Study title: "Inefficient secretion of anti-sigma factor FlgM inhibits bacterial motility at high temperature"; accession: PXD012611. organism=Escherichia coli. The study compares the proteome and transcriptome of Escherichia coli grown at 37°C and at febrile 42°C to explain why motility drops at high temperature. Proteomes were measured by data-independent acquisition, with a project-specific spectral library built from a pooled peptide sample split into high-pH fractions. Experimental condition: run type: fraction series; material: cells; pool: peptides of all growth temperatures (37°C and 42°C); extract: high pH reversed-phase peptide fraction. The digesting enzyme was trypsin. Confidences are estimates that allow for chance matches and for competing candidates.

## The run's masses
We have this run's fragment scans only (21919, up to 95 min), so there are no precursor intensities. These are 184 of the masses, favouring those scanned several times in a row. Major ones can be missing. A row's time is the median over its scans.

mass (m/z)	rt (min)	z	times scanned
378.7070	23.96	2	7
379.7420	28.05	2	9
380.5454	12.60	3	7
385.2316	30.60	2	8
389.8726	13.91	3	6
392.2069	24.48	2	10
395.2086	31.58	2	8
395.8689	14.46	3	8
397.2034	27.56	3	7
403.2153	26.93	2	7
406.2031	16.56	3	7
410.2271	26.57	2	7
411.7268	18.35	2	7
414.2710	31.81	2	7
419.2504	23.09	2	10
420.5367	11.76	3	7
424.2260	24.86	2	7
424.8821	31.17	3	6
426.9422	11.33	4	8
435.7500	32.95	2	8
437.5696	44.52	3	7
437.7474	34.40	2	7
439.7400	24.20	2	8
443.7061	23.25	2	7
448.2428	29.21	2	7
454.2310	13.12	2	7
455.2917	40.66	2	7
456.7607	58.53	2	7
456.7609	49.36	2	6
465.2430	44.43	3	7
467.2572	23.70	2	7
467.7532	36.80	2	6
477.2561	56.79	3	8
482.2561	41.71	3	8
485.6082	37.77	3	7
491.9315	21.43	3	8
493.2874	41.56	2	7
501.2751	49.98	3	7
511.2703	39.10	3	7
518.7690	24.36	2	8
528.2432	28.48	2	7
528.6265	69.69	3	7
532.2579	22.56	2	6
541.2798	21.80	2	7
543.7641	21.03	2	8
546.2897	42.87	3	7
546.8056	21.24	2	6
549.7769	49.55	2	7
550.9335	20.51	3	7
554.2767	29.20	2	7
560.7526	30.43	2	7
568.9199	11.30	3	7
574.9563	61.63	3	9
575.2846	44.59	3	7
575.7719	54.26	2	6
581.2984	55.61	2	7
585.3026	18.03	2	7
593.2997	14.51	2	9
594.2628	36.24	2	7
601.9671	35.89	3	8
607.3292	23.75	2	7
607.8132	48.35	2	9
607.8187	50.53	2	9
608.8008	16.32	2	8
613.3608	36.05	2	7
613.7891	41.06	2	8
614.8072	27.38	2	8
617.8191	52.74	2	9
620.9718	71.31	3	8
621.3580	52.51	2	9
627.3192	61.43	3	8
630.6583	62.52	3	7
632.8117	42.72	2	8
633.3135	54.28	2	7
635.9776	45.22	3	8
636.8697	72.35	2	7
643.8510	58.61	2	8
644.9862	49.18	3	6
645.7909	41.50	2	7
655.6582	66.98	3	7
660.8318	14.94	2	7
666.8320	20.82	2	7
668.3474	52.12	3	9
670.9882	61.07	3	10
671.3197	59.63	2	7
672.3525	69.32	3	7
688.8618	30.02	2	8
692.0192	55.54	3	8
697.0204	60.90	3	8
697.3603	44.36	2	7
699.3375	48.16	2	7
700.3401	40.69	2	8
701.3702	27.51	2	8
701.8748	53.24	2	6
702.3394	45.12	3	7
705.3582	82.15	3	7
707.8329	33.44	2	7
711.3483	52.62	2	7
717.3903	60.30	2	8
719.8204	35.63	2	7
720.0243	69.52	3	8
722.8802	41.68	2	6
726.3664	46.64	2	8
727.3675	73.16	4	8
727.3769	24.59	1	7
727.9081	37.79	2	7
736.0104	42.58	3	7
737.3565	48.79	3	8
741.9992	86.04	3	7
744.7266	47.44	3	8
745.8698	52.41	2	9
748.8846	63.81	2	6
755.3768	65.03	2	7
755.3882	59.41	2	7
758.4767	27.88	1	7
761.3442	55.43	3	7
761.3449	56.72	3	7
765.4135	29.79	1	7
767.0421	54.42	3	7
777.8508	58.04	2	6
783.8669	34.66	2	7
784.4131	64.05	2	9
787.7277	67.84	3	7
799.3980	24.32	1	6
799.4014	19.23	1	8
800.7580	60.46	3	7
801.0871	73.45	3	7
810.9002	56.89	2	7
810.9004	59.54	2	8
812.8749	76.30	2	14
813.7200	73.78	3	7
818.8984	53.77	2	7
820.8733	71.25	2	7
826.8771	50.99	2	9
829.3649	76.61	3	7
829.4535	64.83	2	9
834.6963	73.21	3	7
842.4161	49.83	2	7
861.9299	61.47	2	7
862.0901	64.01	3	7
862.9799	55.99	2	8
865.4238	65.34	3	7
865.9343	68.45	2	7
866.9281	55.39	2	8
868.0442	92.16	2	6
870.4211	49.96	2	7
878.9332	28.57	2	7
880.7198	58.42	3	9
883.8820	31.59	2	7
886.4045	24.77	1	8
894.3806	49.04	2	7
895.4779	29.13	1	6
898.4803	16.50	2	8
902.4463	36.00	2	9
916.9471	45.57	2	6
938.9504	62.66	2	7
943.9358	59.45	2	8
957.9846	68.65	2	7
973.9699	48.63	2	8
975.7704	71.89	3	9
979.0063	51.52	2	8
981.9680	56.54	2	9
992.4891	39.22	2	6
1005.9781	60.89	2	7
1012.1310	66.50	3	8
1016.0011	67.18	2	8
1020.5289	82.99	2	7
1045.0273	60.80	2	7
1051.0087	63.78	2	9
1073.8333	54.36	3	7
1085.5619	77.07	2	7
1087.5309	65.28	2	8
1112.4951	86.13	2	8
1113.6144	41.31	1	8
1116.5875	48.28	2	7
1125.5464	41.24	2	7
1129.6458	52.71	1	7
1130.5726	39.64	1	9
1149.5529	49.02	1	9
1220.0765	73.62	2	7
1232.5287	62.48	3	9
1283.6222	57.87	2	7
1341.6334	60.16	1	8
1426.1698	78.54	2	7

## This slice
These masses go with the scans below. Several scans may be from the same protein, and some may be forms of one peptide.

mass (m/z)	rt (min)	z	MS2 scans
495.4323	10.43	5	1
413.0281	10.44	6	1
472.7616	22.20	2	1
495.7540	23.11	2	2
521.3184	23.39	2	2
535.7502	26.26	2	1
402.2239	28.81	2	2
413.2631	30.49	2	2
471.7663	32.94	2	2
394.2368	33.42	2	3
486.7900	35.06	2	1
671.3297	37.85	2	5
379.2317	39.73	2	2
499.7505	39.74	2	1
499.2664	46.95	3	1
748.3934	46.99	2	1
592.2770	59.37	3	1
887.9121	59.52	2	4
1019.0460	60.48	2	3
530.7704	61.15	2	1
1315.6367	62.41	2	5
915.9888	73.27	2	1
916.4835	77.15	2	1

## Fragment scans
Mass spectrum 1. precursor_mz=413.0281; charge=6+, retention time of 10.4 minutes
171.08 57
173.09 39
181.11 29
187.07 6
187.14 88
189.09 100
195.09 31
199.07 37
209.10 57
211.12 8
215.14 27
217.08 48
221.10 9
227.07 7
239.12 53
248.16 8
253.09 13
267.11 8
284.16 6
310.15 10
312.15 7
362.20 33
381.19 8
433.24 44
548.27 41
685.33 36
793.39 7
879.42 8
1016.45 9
Putative IDs: {"ATDTLTHATAHAHEHGHHDAGGTK": "90%"}
From: Cytochrome bo(3) ubiquinol oxidase subunit 3 (cyoC, P0ABJ3)
Peak annotations: 248.16 -> y2, 362.20 -> y4, 433.24 -> y5, 548.27 -> y6, 685.33 -> y7, 879.42 -> y9, 1016.45 -> y10, 173.09 -> b2, 793.39 -> b8-18, 310.15 -> int(THA), 381.19 -> int(HATA)

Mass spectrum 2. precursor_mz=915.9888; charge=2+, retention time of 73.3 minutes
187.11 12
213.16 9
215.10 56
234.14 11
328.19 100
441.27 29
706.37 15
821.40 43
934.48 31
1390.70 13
Putative IDs: {"DVLIVEDIIDSGNTLSK": "90%"}
From: Hypoxanthine phosphoribosyltransferase (hpt, P0A9M2)
Peak annotations: 234.14 -> y2, 706.37 -> y7, 821.40 -> y8, 934.48 -> y9, 1390.70 -> y13, 215.10 -> b2, 328.19 -> b3, 441.27 -> b4, 187.11 -> a2, 213.16 -> int(VL)

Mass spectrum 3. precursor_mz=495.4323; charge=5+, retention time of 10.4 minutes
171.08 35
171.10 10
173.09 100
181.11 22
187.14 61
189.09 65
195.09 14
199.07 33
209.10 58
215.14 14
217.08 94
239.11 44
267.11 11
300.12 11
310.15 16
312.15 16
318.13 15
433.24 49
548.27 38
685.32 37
The same neutral mass as scan 1, at another charge and at about the same time. Recurring here: that scan's b2, y5, y6 and y7.
Putative IDs: {"ATDTLTHATAHAHEHGHHDAGGTK": "60%"}
From: Cytochrome bo(3) ubiquinol oxidase subunit 3 (cyoC, P0ABJ3), if the peptide is right
Peak annotations: 433.24 -> y5, 548.27 -> y6, 685.32 -> y7, 173.09 -> b2, 300.12 -> int(TDT-18), 310.15 -> int(THA), 318.13 -> int(TDT)

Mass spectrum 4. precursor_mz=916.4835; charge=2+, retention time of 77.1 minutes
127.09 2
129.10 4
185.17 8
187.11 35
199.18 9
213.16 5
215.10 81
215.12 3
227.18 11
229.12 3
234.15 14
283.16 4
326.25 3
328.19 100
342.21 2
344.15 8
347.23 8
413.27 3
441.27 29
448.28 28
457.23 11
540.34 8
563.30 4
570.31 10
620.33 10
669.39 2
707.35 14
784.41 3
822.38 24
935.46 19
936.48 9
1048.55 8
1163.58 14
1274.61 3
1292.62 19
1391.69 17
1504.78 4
Relative to scan 2, the neutral mass is about 0.99 Da heavier. The peaks in common include that scan's b2, b3, b4 and y2. Moved by the same mass: scan 2's y7 to 707.35, y8 to 822.38, y9 to 935.46, y13 to 1391.69.
Putative IDs: {"DVLIVEDIIDSGN(+0.98)TLSK": "99%"}
From: Hypoxanthine phosphoribosyltransferase (hpt, P0A9M2)
Peak annotations: 234.15 -> y2, 347.23 -> y3, 448.28 -> y4, 563.30 -> y5, 620.33 -> y6, 707.35 -> y7, 822.38 -> y8, 935.46 -> y9, 1048.55 -> y10, 1163.58 -> y11, 1292.62 -> y12, 1391.69 -> y13, 1504.78 -> y14, 215.10 -> b2, 328.19 -> b3, 441.27 -> b4, 540.34 -> b5, 669.39 -> b6, 784.41 -> b7, 129.10 -> y1-18, 1274.61 -> y12-18, 187.11 -> a2, 413.27 -> a4, 185.17 -> int(VL-28), 199.18 -> int(LI-28), 213.16 -> int(VL), 227.18 -> int(LI), 229.12 -> int(VE), 326.25 -> int(VLI), 344.15 -> int(VED), 457.23 -> int(IVED)

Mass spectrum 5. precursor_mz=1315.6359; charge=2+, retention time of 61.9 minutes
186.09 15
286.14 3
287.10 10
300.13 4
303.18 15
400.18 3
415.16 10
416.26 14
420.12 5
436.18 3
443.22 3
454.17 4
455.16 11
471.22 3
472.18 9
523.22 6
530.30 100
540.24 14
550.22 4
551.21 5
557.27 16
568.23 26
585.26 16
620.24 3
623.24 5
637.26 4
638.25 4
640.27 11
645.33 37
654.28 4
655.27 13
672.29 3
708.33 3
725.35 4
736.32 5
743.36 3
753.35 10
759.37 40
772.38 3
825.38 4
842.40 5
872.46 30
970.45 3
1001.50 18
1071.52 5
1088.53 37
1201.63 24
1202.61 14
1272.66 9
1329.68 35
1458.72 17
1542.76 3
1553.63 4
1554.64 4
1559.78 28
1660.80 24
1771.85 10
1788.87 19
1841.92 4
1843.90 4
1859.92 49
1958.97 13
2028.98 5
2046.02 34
Putative IDs: unidentified

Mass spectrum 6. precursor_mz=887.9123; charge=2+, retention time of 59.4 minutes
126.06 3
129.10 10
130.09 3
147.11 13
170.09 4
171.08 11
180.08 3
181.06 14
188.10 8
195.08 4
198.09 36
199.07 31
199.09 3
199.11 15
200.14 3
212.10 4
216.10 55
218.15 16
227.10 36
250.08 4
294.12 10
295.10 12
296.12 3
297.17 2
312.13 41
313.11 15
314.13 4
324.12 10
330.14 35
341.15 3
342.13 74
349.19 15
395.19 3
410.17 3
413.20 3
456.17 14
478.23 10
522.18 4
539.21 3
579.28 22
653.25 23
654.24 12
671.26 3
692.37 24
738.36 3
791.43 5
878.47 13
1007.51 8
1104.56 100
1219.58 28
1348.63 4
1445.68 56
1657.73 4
Putative IDs: {"QSNPEDPESVLTEMAK": "99%"}
From: Oxidoreductase UcpA (ucpA, Q8XBJ4)
Peak annotations: 147.11 -> y1, 218.15 -> y2, 349.19 -> y3, 478.23 -> y4, 579.28 -> y5, 692.37 -> y6, 791.43 -> y7, 878.47 -> y8, 1007.51 -> y9, 1104.56 -> y10, 1219.58 -> y11, 1348.63 -> y12, 1445.68 -> y13, 216.10 -> b2, 330.14 -> b3, 671.26 -> b6, 129.10 -> y1-18, 130.09 -> y1-17, 200.14 -> y2-18, 198.09 -> b2-18, 199.07 -> b2-17, 312.13 -> b3-18, 313.11 -> b3-17, 410.17 -> b4-17, 539.21 -> b5-17, 653.25 -> b6-18, 654.24 -> b6-17, 188.10 -> a2, 199.11 -> int(PE-28), 212.10 -> int(NP), 227.10 -> int(PE), 296.12 -> int(PES-18), 314.13 -> int(PES), 324.12 -> int(PED-18), 341.15 -> int(NPE), 342.13 -> int(PED), 413.20 -> int(PESV), 456.17 -> int(NPED)

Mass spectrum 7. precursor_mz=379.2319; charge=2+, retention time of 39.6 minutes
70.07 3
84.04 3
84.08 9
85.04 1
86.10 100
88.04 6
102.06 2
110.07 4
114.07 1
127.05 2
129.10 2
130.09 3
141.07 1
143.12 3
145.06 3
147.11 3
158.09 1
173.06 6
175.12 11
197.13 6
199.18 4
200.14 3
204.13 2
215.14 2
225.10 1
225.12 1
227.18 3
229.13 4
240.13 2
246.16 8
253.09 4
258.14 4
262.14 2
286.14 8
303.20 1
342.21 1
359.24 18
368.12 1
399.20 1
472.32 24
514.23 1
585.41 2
Putative IDs: {"DLGVVVR": "20%", "DGLVVVR": "10%"}
From: Integrase (ECs_2617, Q8XCD2), if the peptide is right
Peak annotations (best match): 175.12 -> y1, 472.32 -> y4, 286.14 -> b3, 158.09 -> y1-17, 88.04 -> a1, 258.14 -> a3, 86.10 -> immonium L/I

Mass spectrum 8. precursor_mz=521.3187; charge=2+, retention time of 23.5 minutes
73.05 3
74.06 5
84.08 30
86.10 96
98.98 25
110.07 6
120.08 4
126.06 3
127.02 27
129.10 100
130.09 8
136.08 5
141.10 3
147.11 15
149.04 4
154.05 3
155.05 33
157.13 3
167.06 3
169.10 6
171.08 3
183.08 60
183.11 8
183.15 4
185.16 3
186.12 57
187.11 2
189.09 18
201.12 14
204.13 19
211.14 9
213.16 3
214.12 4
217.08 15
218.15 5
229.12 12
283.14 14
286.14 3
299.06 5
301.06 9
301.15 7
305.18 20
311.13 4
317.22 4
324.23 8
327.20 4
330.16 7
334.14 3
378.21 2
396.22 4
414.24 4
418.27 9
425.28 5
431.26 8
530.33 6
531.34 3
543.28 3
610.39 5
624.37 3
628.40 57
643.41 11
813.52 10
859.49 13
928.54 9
Putative IDs: {"LDGKPLLTGK": "99%"}
From: Glutaredoxin 2 (grxB, P0AC61)
Peak annotations: 147.11 -> y1, 204.13 -> y2, 305.18 -> y3, 418.27 -> y4, 628.40 -> y6, 813.52 -> y8, 928.54 -> y9, 229.12 -> b2, 286.14 -> b3, 414.24 -> b4, 624.37 -> b6, 129.10 -> y1-18, 130.09 -> y1-17, 186.12 -> y2-18, 187.11 -> y2-17, 610.39 -> y6-18, 396.22 -> b4-18, 201.12 -> a2, 301.15 -> int(DGK), 324.23 -> int(PLL), 425.28 -> int(PLLT), 74.06 -> immonium T, 84.08 -> immonium K-17, 86.10 -> immonium L/I

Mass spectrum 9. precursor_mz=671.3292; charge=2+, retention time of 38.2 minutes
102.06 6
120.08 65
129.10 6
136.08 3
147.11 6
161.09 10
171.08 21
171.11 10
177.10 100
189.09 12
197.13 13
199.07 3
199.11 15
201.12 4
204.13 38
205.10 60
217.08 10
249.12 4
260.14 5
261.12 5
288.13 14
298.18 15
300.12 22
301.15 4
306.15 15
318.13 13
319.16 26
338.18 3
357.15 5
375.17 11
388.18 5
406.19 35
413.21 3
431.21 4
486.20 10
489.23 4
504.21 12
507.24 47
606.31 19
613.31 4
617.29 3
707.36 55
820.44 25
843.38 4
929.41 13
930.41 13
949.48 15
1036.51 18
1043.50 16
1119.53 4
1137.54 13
Putative IDs: {"GFTSEITVTSN(+0.98)GK": "99%"}
From: Phosphocarrier protein HPr (ptsH, P0AA06)
Peak annotations: 147.11 -> y1, 204.13 -> y2, 319.16 -> y3, 406.19 -> y4, 507.24 -> y5, 606.31 -> y6, 707.36 -> y7, 820.44 -> y8, 949.48 -> y9, 1036.51 -> y10, 205.10 -> b2, 306.15 -> b3, 129.10 -> y1-18, 301.15 -> y3-18, 388.18 -> y4-18, 489.23 -> y5-18, 288.13 -> b3-18, 375.17 -> b4-18, 504.21 -> b5-18, 617.29 -> b6-18, 177.10 -> a2, 161.09 -> int(TS-28), 171.08 -> int(TS-18), 189.09 -> int(TS), 199.07 -> int(SE-18), 201.12 -> int(TV), 217.08 -> int(SE), 249.12 -> int(FT), 300.12 -> int(TSE-18), 318.13 -> int(TSE), 102.06 -> immonium E, 120.08 -> immonium F

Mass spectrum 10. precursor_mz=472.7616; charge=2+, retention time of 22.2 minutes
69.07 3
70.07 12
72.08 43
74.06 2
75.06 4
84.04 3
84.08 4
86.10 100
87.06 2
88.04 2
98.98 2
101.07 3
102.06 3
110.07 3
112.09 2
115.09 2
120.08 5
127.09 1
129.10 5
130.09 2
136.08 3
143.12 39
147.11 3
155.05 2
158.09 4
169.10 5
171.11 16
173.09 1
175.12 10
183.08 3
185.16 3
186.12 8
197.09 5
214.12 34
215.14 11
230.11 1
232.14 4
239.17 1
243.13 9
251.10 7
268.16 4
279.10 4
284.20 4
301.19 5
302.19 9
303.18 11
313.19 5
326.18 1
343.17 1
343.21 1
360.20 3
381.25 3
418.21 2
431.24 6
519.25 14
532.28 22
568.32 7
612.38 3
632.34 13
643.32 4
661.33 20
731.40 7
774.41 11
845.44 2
Putative IDs: {"GIIETAQGR": "99%"}
From: Glc operon transcriptional activator (glcC, P0ACL5)
Peak annotations: 175.12 -> y1, 232.14 -> y2, 360.20 -> y3, 431.24 -> y4, 532.28 -> y5, 661.33 -> y6, 774.41 -> y7, 171.11 -> b2, 284.20 -> b3, 158.09 -> y1-17, 343.17 -> y3-17, 643.32 -> y6-18, 143.12 -> a2, 173.09 -> int(TA), 215.14 -> int(IE-28), 243.13 -> int(IE), 74.06 -> immonium T, 84.04 -> immonium E-18, 86.10 -> immonium L/I, 101.07 -> immonium Q, 102.06 -> immonium E, 112.09 -> immonium R-17

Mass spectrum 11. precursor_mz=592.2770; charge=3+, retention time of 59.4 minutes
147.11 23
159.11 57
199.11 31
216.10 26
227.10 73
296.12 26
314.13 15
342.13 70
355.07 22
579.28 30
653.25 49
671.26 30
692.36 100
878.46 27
Same neutral mass as scan 6, in a different charge state and at about the same time. Shared peaks include scan 6's b2, b6, y1, y5, y6 and y8.
Putative IDs: {"QSNPEDPESVLTEMAK": "90%"}
From: Oxidoreductase UcpA (ucpA, Q8XBJ4)
Peak annotations: 147.11 -> y1, 579.28 -> y5, 692.36 -> y6, 878.46 -> y8, 216.10 -> b2, 671.26 -> b6, 653.25 -> b6-18, 199.11 -> int(PE-28), 227.10 -> int(PE), 296.12 -> int(PES-18), 314.13 -> int(PES), 342.13 -> int(PED)

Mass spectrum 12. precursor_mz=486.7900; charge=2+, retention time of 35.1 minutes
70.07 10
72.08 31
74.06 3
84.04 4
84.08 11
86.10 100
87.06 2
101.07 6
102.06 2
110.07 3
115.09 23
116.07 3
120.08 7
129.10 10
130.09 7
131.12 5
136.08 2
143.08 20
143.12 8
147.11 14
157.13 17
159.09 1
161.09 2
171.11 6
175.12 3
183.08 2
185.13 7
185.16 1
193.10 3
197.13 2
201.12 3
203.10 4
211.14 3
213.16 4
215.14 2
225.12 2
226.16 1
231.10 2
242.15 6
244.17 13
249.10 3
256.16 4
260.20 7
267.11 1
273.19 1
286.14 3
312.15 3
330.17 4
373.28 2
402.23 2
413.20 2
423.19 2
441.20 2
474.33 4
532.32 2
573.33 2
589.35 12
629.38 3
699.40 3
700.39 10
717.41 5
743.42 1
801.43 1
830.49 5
Putative IDs: {"AALQN(+0.98)TILK": "99%"}
From: NADH-quinone oxidoreductase subunit C/D (nuoC, Q8XCW9)
Peak annotations: 147.11 -> y1, 260.20 -> y2, 373.28 -> y3, 474.33 -> y4, 589.35 -> y5, 717.41 -> y6, 830.49 -> y7, 143.08 -> b2, 256.16 -> b3, 129.10 -> y1-18, 130.09 -> y1-17, 699.40 -> y6-18, 700.39 -> y6-17, 115.09 -> a2, 157.13 -> int(AL-28), 185.13 -> int(AL), 197.13 -> int(TI-18), 215.14 -> int(TI), 242.15 -> int(LQ), 312.15 -> int(N(+0.98)TI-18), 330.17 -> int(N(+0.98)TI), 74.06 -> immonium T, 84.04 -> immonium Q-17, 84.08 -> immonium K-17, 86.10 -> immonium L/I, 101.07 -> immonium Q

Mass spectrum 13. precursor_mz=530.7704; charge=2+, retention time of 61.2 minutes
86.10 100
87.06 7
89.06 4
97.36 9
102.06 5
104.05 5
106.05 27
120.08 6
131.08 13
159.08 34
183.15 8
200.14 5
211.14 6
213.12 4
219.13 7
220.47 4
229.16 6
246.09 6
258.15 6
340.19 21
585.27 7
Putative IDs: {"SAVPLEMNLS": "90%"}
From: Glc operon transcriptional activator (glcC, P0ACL5)
Peak annotations: 106.05 -> y1, 219.13 -> y2, 159.08 -> b2, 258.15 -> b3, 131.08 -> a2, 183.15 -> int(PL-28), 211.14 -> int(PL), 246.09 -> int(MN), 340.19 -> int(PLE), 585.27 -> int(PLEMN), 86.10 -> immonium L/I, 87.06 -> immonium N, 102.06 -> immonium E, 104.05 -> immonium M

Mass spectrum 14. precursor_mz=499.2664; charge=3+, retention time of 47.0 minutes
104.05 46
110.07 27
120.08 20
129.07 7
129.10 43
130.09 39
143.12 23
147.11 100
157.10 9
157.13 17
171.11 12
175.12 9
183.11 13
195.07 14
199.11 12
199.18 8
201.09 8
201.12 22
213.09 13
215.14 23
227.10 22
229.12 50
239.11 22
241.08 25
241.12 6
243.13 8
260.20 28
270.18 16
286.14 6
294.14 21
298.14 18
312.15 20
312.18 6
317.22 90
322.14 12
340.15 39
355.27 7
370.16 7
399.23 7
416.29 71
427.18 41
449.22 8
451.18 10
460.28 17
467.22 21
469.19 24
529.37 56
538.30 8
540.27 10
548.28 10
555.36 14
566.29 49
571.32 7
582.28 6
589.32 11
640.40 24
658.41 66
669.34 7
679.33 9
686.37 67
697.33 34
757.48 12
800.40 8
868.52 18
Putative IDs: {"HTVEVMIPEAEIK": "99%"}
From: Hypoxanthine phosphoribosyltransferase (hpt, P0A9M2)
Peak annotations: 147.11 -> y1, 260.20 -> y2, 460.28 -> y4, 589.32 -> y5, 686.37 -> y6, 239.11 -> b2, 467.22 -> b4, 566.29 -> b5, 697.33 -> b6, 129.10 -> y1-18, 130.09 -> y1-17, 449.22 -> b4-18, 548.28 -> b5-18, 679.33 -> b6-18, 538.30 -> a5, 669.34 -> a6, 298.14 -> int(PEA), 427.18 -> int(PEAE), 540.27 -> int(PEAEI), 104.05 -> immonium M, 110.07 -> immonium H

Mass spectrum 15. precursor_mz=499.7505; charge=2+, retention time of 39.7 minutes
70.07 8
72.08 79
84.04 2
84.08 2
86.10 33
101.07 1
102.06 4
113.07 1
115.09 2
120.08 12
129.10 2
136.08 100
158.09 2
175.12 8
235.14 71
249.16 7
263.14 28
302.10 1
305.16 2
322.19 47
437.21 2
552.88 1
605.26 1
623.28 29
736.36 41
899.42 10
Putative IDs: {"VYLGEDFR": "99%"}
From: Lipopolysaccharide export system ATP-binding protein LptB (lptB, P0A9V3)
Peak annotations: 175.12 -> y1, 322.19 -> y2, 437.21 -> y3, 623.28 -> y5, 736.36 -> y6, 899.42 -> y7, 263.14 -> b2, 158.09 -> y1-17, 305.16 -> y2-17, 605.26 -> y5-18, 235.14 -> a2, 302.10 -> int(GED), 72.08 -> immonium V, 84.04 -> immonium E-18, 86.10 -> immonium L/I, 102.06 -> immonium E, 120.08 -> immonium F, 136.08 -> immonium Y

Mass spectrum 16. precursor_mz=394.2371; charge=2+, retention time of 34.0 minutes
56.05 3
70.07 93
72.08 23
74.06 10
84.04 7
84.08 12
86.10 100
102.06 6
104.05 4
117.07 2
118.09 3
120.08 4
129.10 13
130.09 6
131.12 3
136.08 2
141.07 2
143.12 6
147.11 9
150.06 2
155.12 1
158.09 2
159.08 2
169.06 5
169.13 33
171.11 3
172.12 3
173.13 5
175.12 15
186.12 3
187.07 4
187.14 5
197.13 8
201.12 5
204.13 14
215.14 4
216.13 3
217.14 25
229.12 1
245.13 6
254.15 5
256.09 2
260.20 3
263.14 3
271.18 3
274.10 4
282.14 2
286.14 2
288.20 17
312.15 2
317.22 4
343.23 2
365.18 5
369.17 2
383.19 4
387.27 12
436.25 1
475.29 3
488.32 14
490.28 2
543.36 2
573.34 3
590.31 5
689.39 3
Putative IDs: {"EGLTVLR": "98%"}
From: Glc operon transcriptional activator (glcC, P0ACL5)
Peak annotations: 175.12 -> y1, 288.20 -> y2, 387.27 -> y3, 488.32 -> y4, 187.07 -> b2, 158.09 -> y1-17, 271.18 -> y2-17, 169.06 -> b2-18, 282.14 -> b3-18, 383.19 -> b4-18, 102.06 -> a1, 159.08 -> a2, 72.08 -> immonium V, 74.06 -> immonium T, 84.04 -> immonium E-18, 86.10 -> immonium L/I

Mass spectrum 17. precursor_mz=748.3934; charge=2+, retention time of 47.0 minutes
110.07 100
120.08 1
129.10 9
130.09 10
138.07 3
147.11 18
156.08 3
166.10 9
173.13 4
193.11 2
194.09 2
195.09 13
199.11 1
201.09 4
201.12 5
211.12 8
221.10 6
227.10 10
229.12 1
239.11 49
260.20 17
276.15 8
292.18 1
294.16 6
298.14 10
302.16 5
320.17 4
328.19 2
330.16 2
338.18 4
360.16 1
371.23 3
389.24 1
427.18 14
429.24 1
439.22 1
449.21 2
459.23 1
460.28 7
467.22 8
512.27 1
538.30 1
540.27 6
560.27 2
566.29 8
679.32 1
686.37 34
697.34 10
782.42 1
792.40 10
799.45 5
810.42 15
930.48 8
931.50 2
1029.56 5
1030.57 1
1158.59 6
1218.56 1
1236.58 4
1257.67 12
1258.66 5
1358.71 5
The same neutral mass as scan 14, in a different charge state and at about the same time. Shared peaks include scan 14's b2, b4, b5, b6, y1, y2, y4 and y6.
Putative IDs: {"HTVEVMIPEAEIK": "99%"}
From: Hypoxanthine phosphoribosyltransferase (hpt, P0A9M2)
Peak annotations: 147.11 -> y1, 260.20 -> y2, 389.24 -> y3, 460.28 -> y4, 686.37 -> y6, 799.45 -> y7, 1029.56 -> y9, 1257.67 -> y11, 239.11 -> b2, 338.18 -> b3, 467.22 -> b4, 566.29 -> b5, 697.34 -> b6, 810.42 -> b7, 129.10 -> y1-18, 130.09 -> y1-17, 371.23 -> y3-18, 782.42 -> y7-17, 221.10 -> b2-18, 320.17 -> b3-18, 449.21 -> b4-18, 679.32 -> b6-18, 792.40 -> b7-18, 211.12 -> a2, 538.30 -> a5, 173.13 -> int(TV-28), 199.11 -> int(PE-28), 201.09 -> int(EA), 201.12 -> int(TV), 227.10 -> int(PE), 229.12 -> int(VE), 298.14 -> int(PEA), 328.19 -> int(VEV), 330.16 -> int(TVE), 360.16 -> int(EVM), 427.18 -> int(PEAE), 429.24 -> int(TVEV), 459.23 -> int(VEVM), 540.27 -> int(PEAEI), 110.07 -> immonium H

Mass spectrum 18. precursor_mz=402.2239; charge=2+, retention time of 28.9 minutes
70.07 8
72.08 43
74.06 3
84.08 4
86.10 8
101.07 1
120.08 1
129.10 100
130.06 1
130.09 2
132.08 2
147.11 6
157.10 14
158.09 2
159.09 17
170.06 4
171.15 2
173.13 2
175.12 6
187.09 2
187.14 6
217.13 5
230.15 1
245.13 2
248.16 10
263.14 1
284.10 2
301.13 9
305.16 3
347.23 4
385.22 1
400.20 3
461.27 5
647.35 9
Putative IDs: {"GVWNVTK": "99%"}
From: Oxidoreductase UcpA (ucpA, Q8XBJ4)
Peak annotations: 147.11 -> y1, 248.16 -> y2, 347.23 -> y3, 461.27 -> y4, 647.35 -> y5, 157.10 -> b2, 130.09 -> y1-17, 230.15 -> y2-18, 129.10 -> a2, 301.13 -> int(WN), 400.20 -> int(VWN), 72.08 -> immonium V, 74.06 -> immonium T, 84.08 -> immonium K-17, 159.09 -> immonium W

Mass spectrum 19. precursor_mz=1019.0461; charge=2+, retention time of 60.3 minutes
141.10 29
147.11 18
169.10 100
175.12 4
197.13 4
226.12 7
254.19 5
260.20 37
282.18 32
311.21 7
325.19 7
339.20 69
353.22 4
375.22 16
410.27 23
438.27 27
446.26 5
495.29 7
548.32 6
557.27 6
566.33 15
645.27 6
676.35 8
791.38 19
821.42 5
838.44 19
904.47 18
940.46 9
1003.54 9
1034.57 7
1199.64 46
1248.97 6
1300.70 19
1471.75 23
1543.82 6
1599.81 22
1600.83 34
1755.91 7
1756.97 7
Putative IDs: no confident match

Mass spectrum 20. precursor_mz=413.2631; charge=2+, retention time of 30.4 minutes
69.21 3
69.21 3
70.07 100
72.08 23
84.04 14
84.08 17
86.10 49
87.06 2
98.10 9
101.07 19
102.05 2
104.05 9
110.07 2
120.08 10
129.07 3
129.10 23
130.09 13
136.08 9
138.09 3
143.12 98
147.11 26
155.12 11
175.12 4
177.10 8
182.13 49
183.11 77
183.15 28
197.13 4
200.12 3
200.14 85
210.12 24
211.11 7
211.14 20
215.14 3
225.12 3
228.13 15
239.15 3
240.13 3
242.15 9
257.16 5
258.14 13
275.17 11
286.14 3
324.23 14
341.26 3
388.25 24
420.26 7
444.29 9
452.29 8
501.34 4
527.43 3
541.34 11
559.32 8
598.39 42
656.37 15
Putative IDs: {"QVPILQK": "99%"}
From: Glutaredoxin 2 (grxB, P0AC61)
Peak annotations: 147.11 -> y1, 275.17 -> y2, 388.25 -> y3, 501.34 -> y4, 598.39 -> y5, 228.13 -> b2, 129.10 -> y1-18, 130.09 -> y1-17, 257.16 -> y2-18, 258.14 -> y2-17, 210.12 -> b2-18, 211.11 -> b2-17, 420.26 -> b4-18, 101.07 -> a1, 200.14 -> a2, 183.15 -> int(PI-28), 197.13 -> int(VP), 211.14 -> int(PI), 242.15 -> int(LQ), 324.23 -> int(PIL), 452.29 -> int(PILQ), 70.07 -> immonium P, 72.08 -> immonium V, 84.04 -> immonium Q-17, 84.08 -> immonium K-17, 86.10 -> immonium L/I

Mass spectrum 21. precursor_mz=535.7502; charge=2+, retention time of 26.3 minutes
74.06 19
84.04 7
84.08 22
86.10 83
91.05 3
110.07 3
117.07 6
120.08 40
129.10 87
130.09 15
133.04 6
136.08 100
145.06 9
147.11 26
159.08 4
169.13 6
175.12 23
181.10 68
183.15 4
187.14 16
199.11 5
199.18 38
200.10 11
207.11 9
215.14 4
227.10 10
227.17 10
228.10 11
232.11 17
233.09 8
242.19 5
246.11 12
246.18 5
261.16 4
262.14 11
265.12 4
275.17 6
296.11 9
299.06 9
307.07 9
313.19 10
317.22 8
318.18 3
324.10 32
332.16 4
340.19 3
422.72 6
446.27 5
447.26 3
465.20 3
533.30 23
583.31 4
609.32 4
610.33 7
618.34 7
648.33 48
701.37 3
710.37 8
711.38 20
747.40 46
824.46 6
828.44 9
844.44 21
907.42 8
Putative IDs: {"YC(+57.02)VN(+0.98)SASLR": "99%"}
From: Peptide methionine sulfoxide reductase MsrB (msrB, P0A748)
Peak annotations: 175.12 -> y1, 446.27 -> y4, 533.30 -> y5, 648.33 -> y6, 747.40 -> y7, 907.42 -> y8, 324.10 -> b2, 296.11 -> a2, 228.10 -> int(SAS-18), 246.11 -> int(SAS), 86.10 -> immonium L/I, 133.04 -> immonium C(cam), 136.08 -> immonium Y

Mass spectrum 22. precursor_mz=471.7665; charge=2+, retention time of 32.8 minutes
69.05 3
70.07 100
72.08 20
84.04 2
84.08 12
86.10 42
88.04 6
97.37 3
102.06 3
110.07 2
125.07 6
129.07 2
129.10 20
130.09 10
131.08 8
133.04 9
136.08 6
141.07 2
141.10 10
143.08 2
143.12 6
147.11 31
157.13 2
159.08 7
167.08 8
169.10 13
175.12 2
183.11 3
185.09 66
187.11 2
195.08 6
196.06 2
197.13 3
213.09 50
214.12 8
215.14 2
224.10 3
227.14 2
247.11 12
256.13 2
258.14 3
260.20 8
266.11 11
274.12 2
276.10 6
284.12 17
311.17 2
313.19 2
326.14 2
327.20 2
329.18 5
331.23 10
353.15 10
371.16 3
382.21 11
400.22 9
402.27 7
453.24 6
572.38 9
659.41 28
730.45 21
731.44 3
Putative IDs: {"DPASVAAAIK": "99%"}
From: Oxidoreductase UcpA (ucpA, Q8XBJ4)
Peak annotations: 147.11 -> y1, 260.20 -> y2, 331.23 -> y3, 402.27 -> y4, 572.38 -> y6, 659.41 -> y7, 730.45 -> y8, 213.09 -> b2, 284.12 -> b3, 371.16 -> b4, 129.10 -> y1-18, 130.09 -> y1-17, 195.08 -> b2-18, 266.11 -> b3-18, 353.15 -> b4-18, 88.04 -> a1, 185.09 -> a2, 256.13 -> a3, 131.08 -> int(AS-28), 141.07 -> int(AS-18), 141.10 -> int(PA-28), 143.08 -> int(AA), 159.08 -> int(AS), 169.10 -> int(PA), 187.11 -> int(SV), 214.12 -> int(AAA), 258.14 -> int(ASV), 313.19 -> int(VAAA), 327.20 -> int(AAAI), 329.18 -> int(ASVA), 70.07 -> immonium P, 72.08 -> immonium V, 84.08 -> immonium K-17, 86.10 -> immonium L/I

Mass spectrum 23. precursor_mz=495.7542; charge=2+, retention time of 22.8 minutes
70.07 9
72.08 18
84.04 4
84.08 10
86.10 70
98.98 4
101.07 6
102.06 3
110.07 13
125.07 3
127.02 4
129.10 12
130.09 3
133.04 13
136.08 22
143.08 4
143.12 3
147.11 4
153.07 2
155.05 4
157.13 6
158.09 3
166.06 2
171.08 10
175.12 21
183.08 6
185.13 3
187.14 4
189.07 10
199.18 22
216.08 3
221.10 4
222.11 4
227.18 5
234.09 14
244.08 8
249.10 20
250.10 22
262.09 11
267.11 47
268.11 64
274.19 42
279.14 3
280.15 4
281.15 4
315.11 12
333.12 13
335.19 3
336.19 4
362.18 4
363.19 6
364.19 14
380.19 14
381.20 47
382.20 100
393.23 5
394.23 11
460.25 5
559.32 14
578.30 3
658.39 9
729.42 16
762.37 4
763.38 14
Putative IDs: {"C(+57.02)TAVVADVR": "99%"}
From: Oxidoreductase UcpA (ucpA, Q8XBJ4)
Peak annotations: 175.12 -> y1, 274.19 -> y2, 460.25 -> y4, 559.32 -> y5, 658.39 -> y6, 729.42 -> y7, 262.09 -> b2, 333.12 -> b3, 158.09 -> y1-17, 244.08 -> b2-18, 315.11 -> b3-18, 133.04 -> a1, 234.09 -> a2, 72.08 -> immonium V

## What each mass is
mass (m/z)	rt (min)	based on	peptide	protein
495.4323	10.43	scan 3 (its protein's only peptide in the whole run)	ATDTLTHATAHAHEHGHHDAGGTK (uncertain)	cyoC, if the peptide is right (rests on one peptide)
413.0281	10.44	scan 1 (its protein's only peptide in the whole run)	ATDTLTHATAHAHEHGHHDAGGTK	cyoC (rests on one peptide)
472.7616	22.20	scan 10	GIIETAQGR	glcC
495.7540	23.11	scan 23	C(+57.02)TAVVADVR	ucpA
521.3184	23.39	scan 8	LDGKPLLTGK	grxB
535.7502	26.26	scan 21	YC(+57.02)VN(+0.98)SASLR	msrB
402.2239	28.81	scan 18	GVWNVTK	ucpA
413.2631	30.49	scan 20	QVPILQK	grxB
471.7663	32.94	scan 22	DPASVAAAIK	ucpA
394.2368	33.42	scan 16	EGLTVLR	glcC
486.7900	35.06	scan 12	AALQN(+0.98)TILK	nuoC
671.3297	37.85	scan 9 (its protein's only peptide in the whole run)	GFTSEITVTSN(+0.98)GK	ptsH (rests on one peptide)
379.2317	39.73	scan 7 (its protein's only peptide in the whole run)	DLGVVVR (only a guess)	Integrase (Q8XCD2), if the peptide is right (rests on one peptide)
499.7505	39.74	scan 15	VYLGEDFR	lptB
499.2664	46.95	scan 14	HTVEVMIPEAEIK	hpt
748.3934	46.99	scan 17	HTVEVMIPEAEIK	hpt
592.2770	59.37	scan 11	QSNPEDPESVLTEMAK	ucpA
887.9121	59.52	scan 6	QSNPEDPESVLTEMAK	ucpA
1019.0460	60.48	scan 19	unassigned	-
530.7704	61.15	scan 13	SAVPLEMNLS	glcC
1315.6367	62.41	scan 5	unassigned	-
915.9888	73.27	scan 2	DVLIVEDIIDSGNTLSK	hpt
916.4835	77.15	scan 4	DVLIVEDIIDSGN(+0.98)TLSK	hpt

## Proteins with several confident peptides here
- Scans 2, 4, 14 and 17: 2 peptides of Hypoxanthine phosphoribosyltransferase (hpt, P0A9M2). These scans cover residues 3-15 and 94-110 of its 178 residues.
- Scans 6, 11, 18, 22 and 23: 4 peptides of Oxidoreductase UcpA (ucpA, Q8XBJ4). These scans cover residues 56-74, 116-122 and 199-214 of its 263 residues.
- Scans 8 and 20: 2 peptides of Glutaredoxin 2 (grxB, P0AC61). These scans cover residues 47-53 and 72-81 of its 215 residues.
- Scans 10, 13 and 16: 3 peptides of Glc operon transcriptional activator (glcC, P0ACL5). These scans cover residues 50-56, 59-67 and 245-254 of its 254 residues.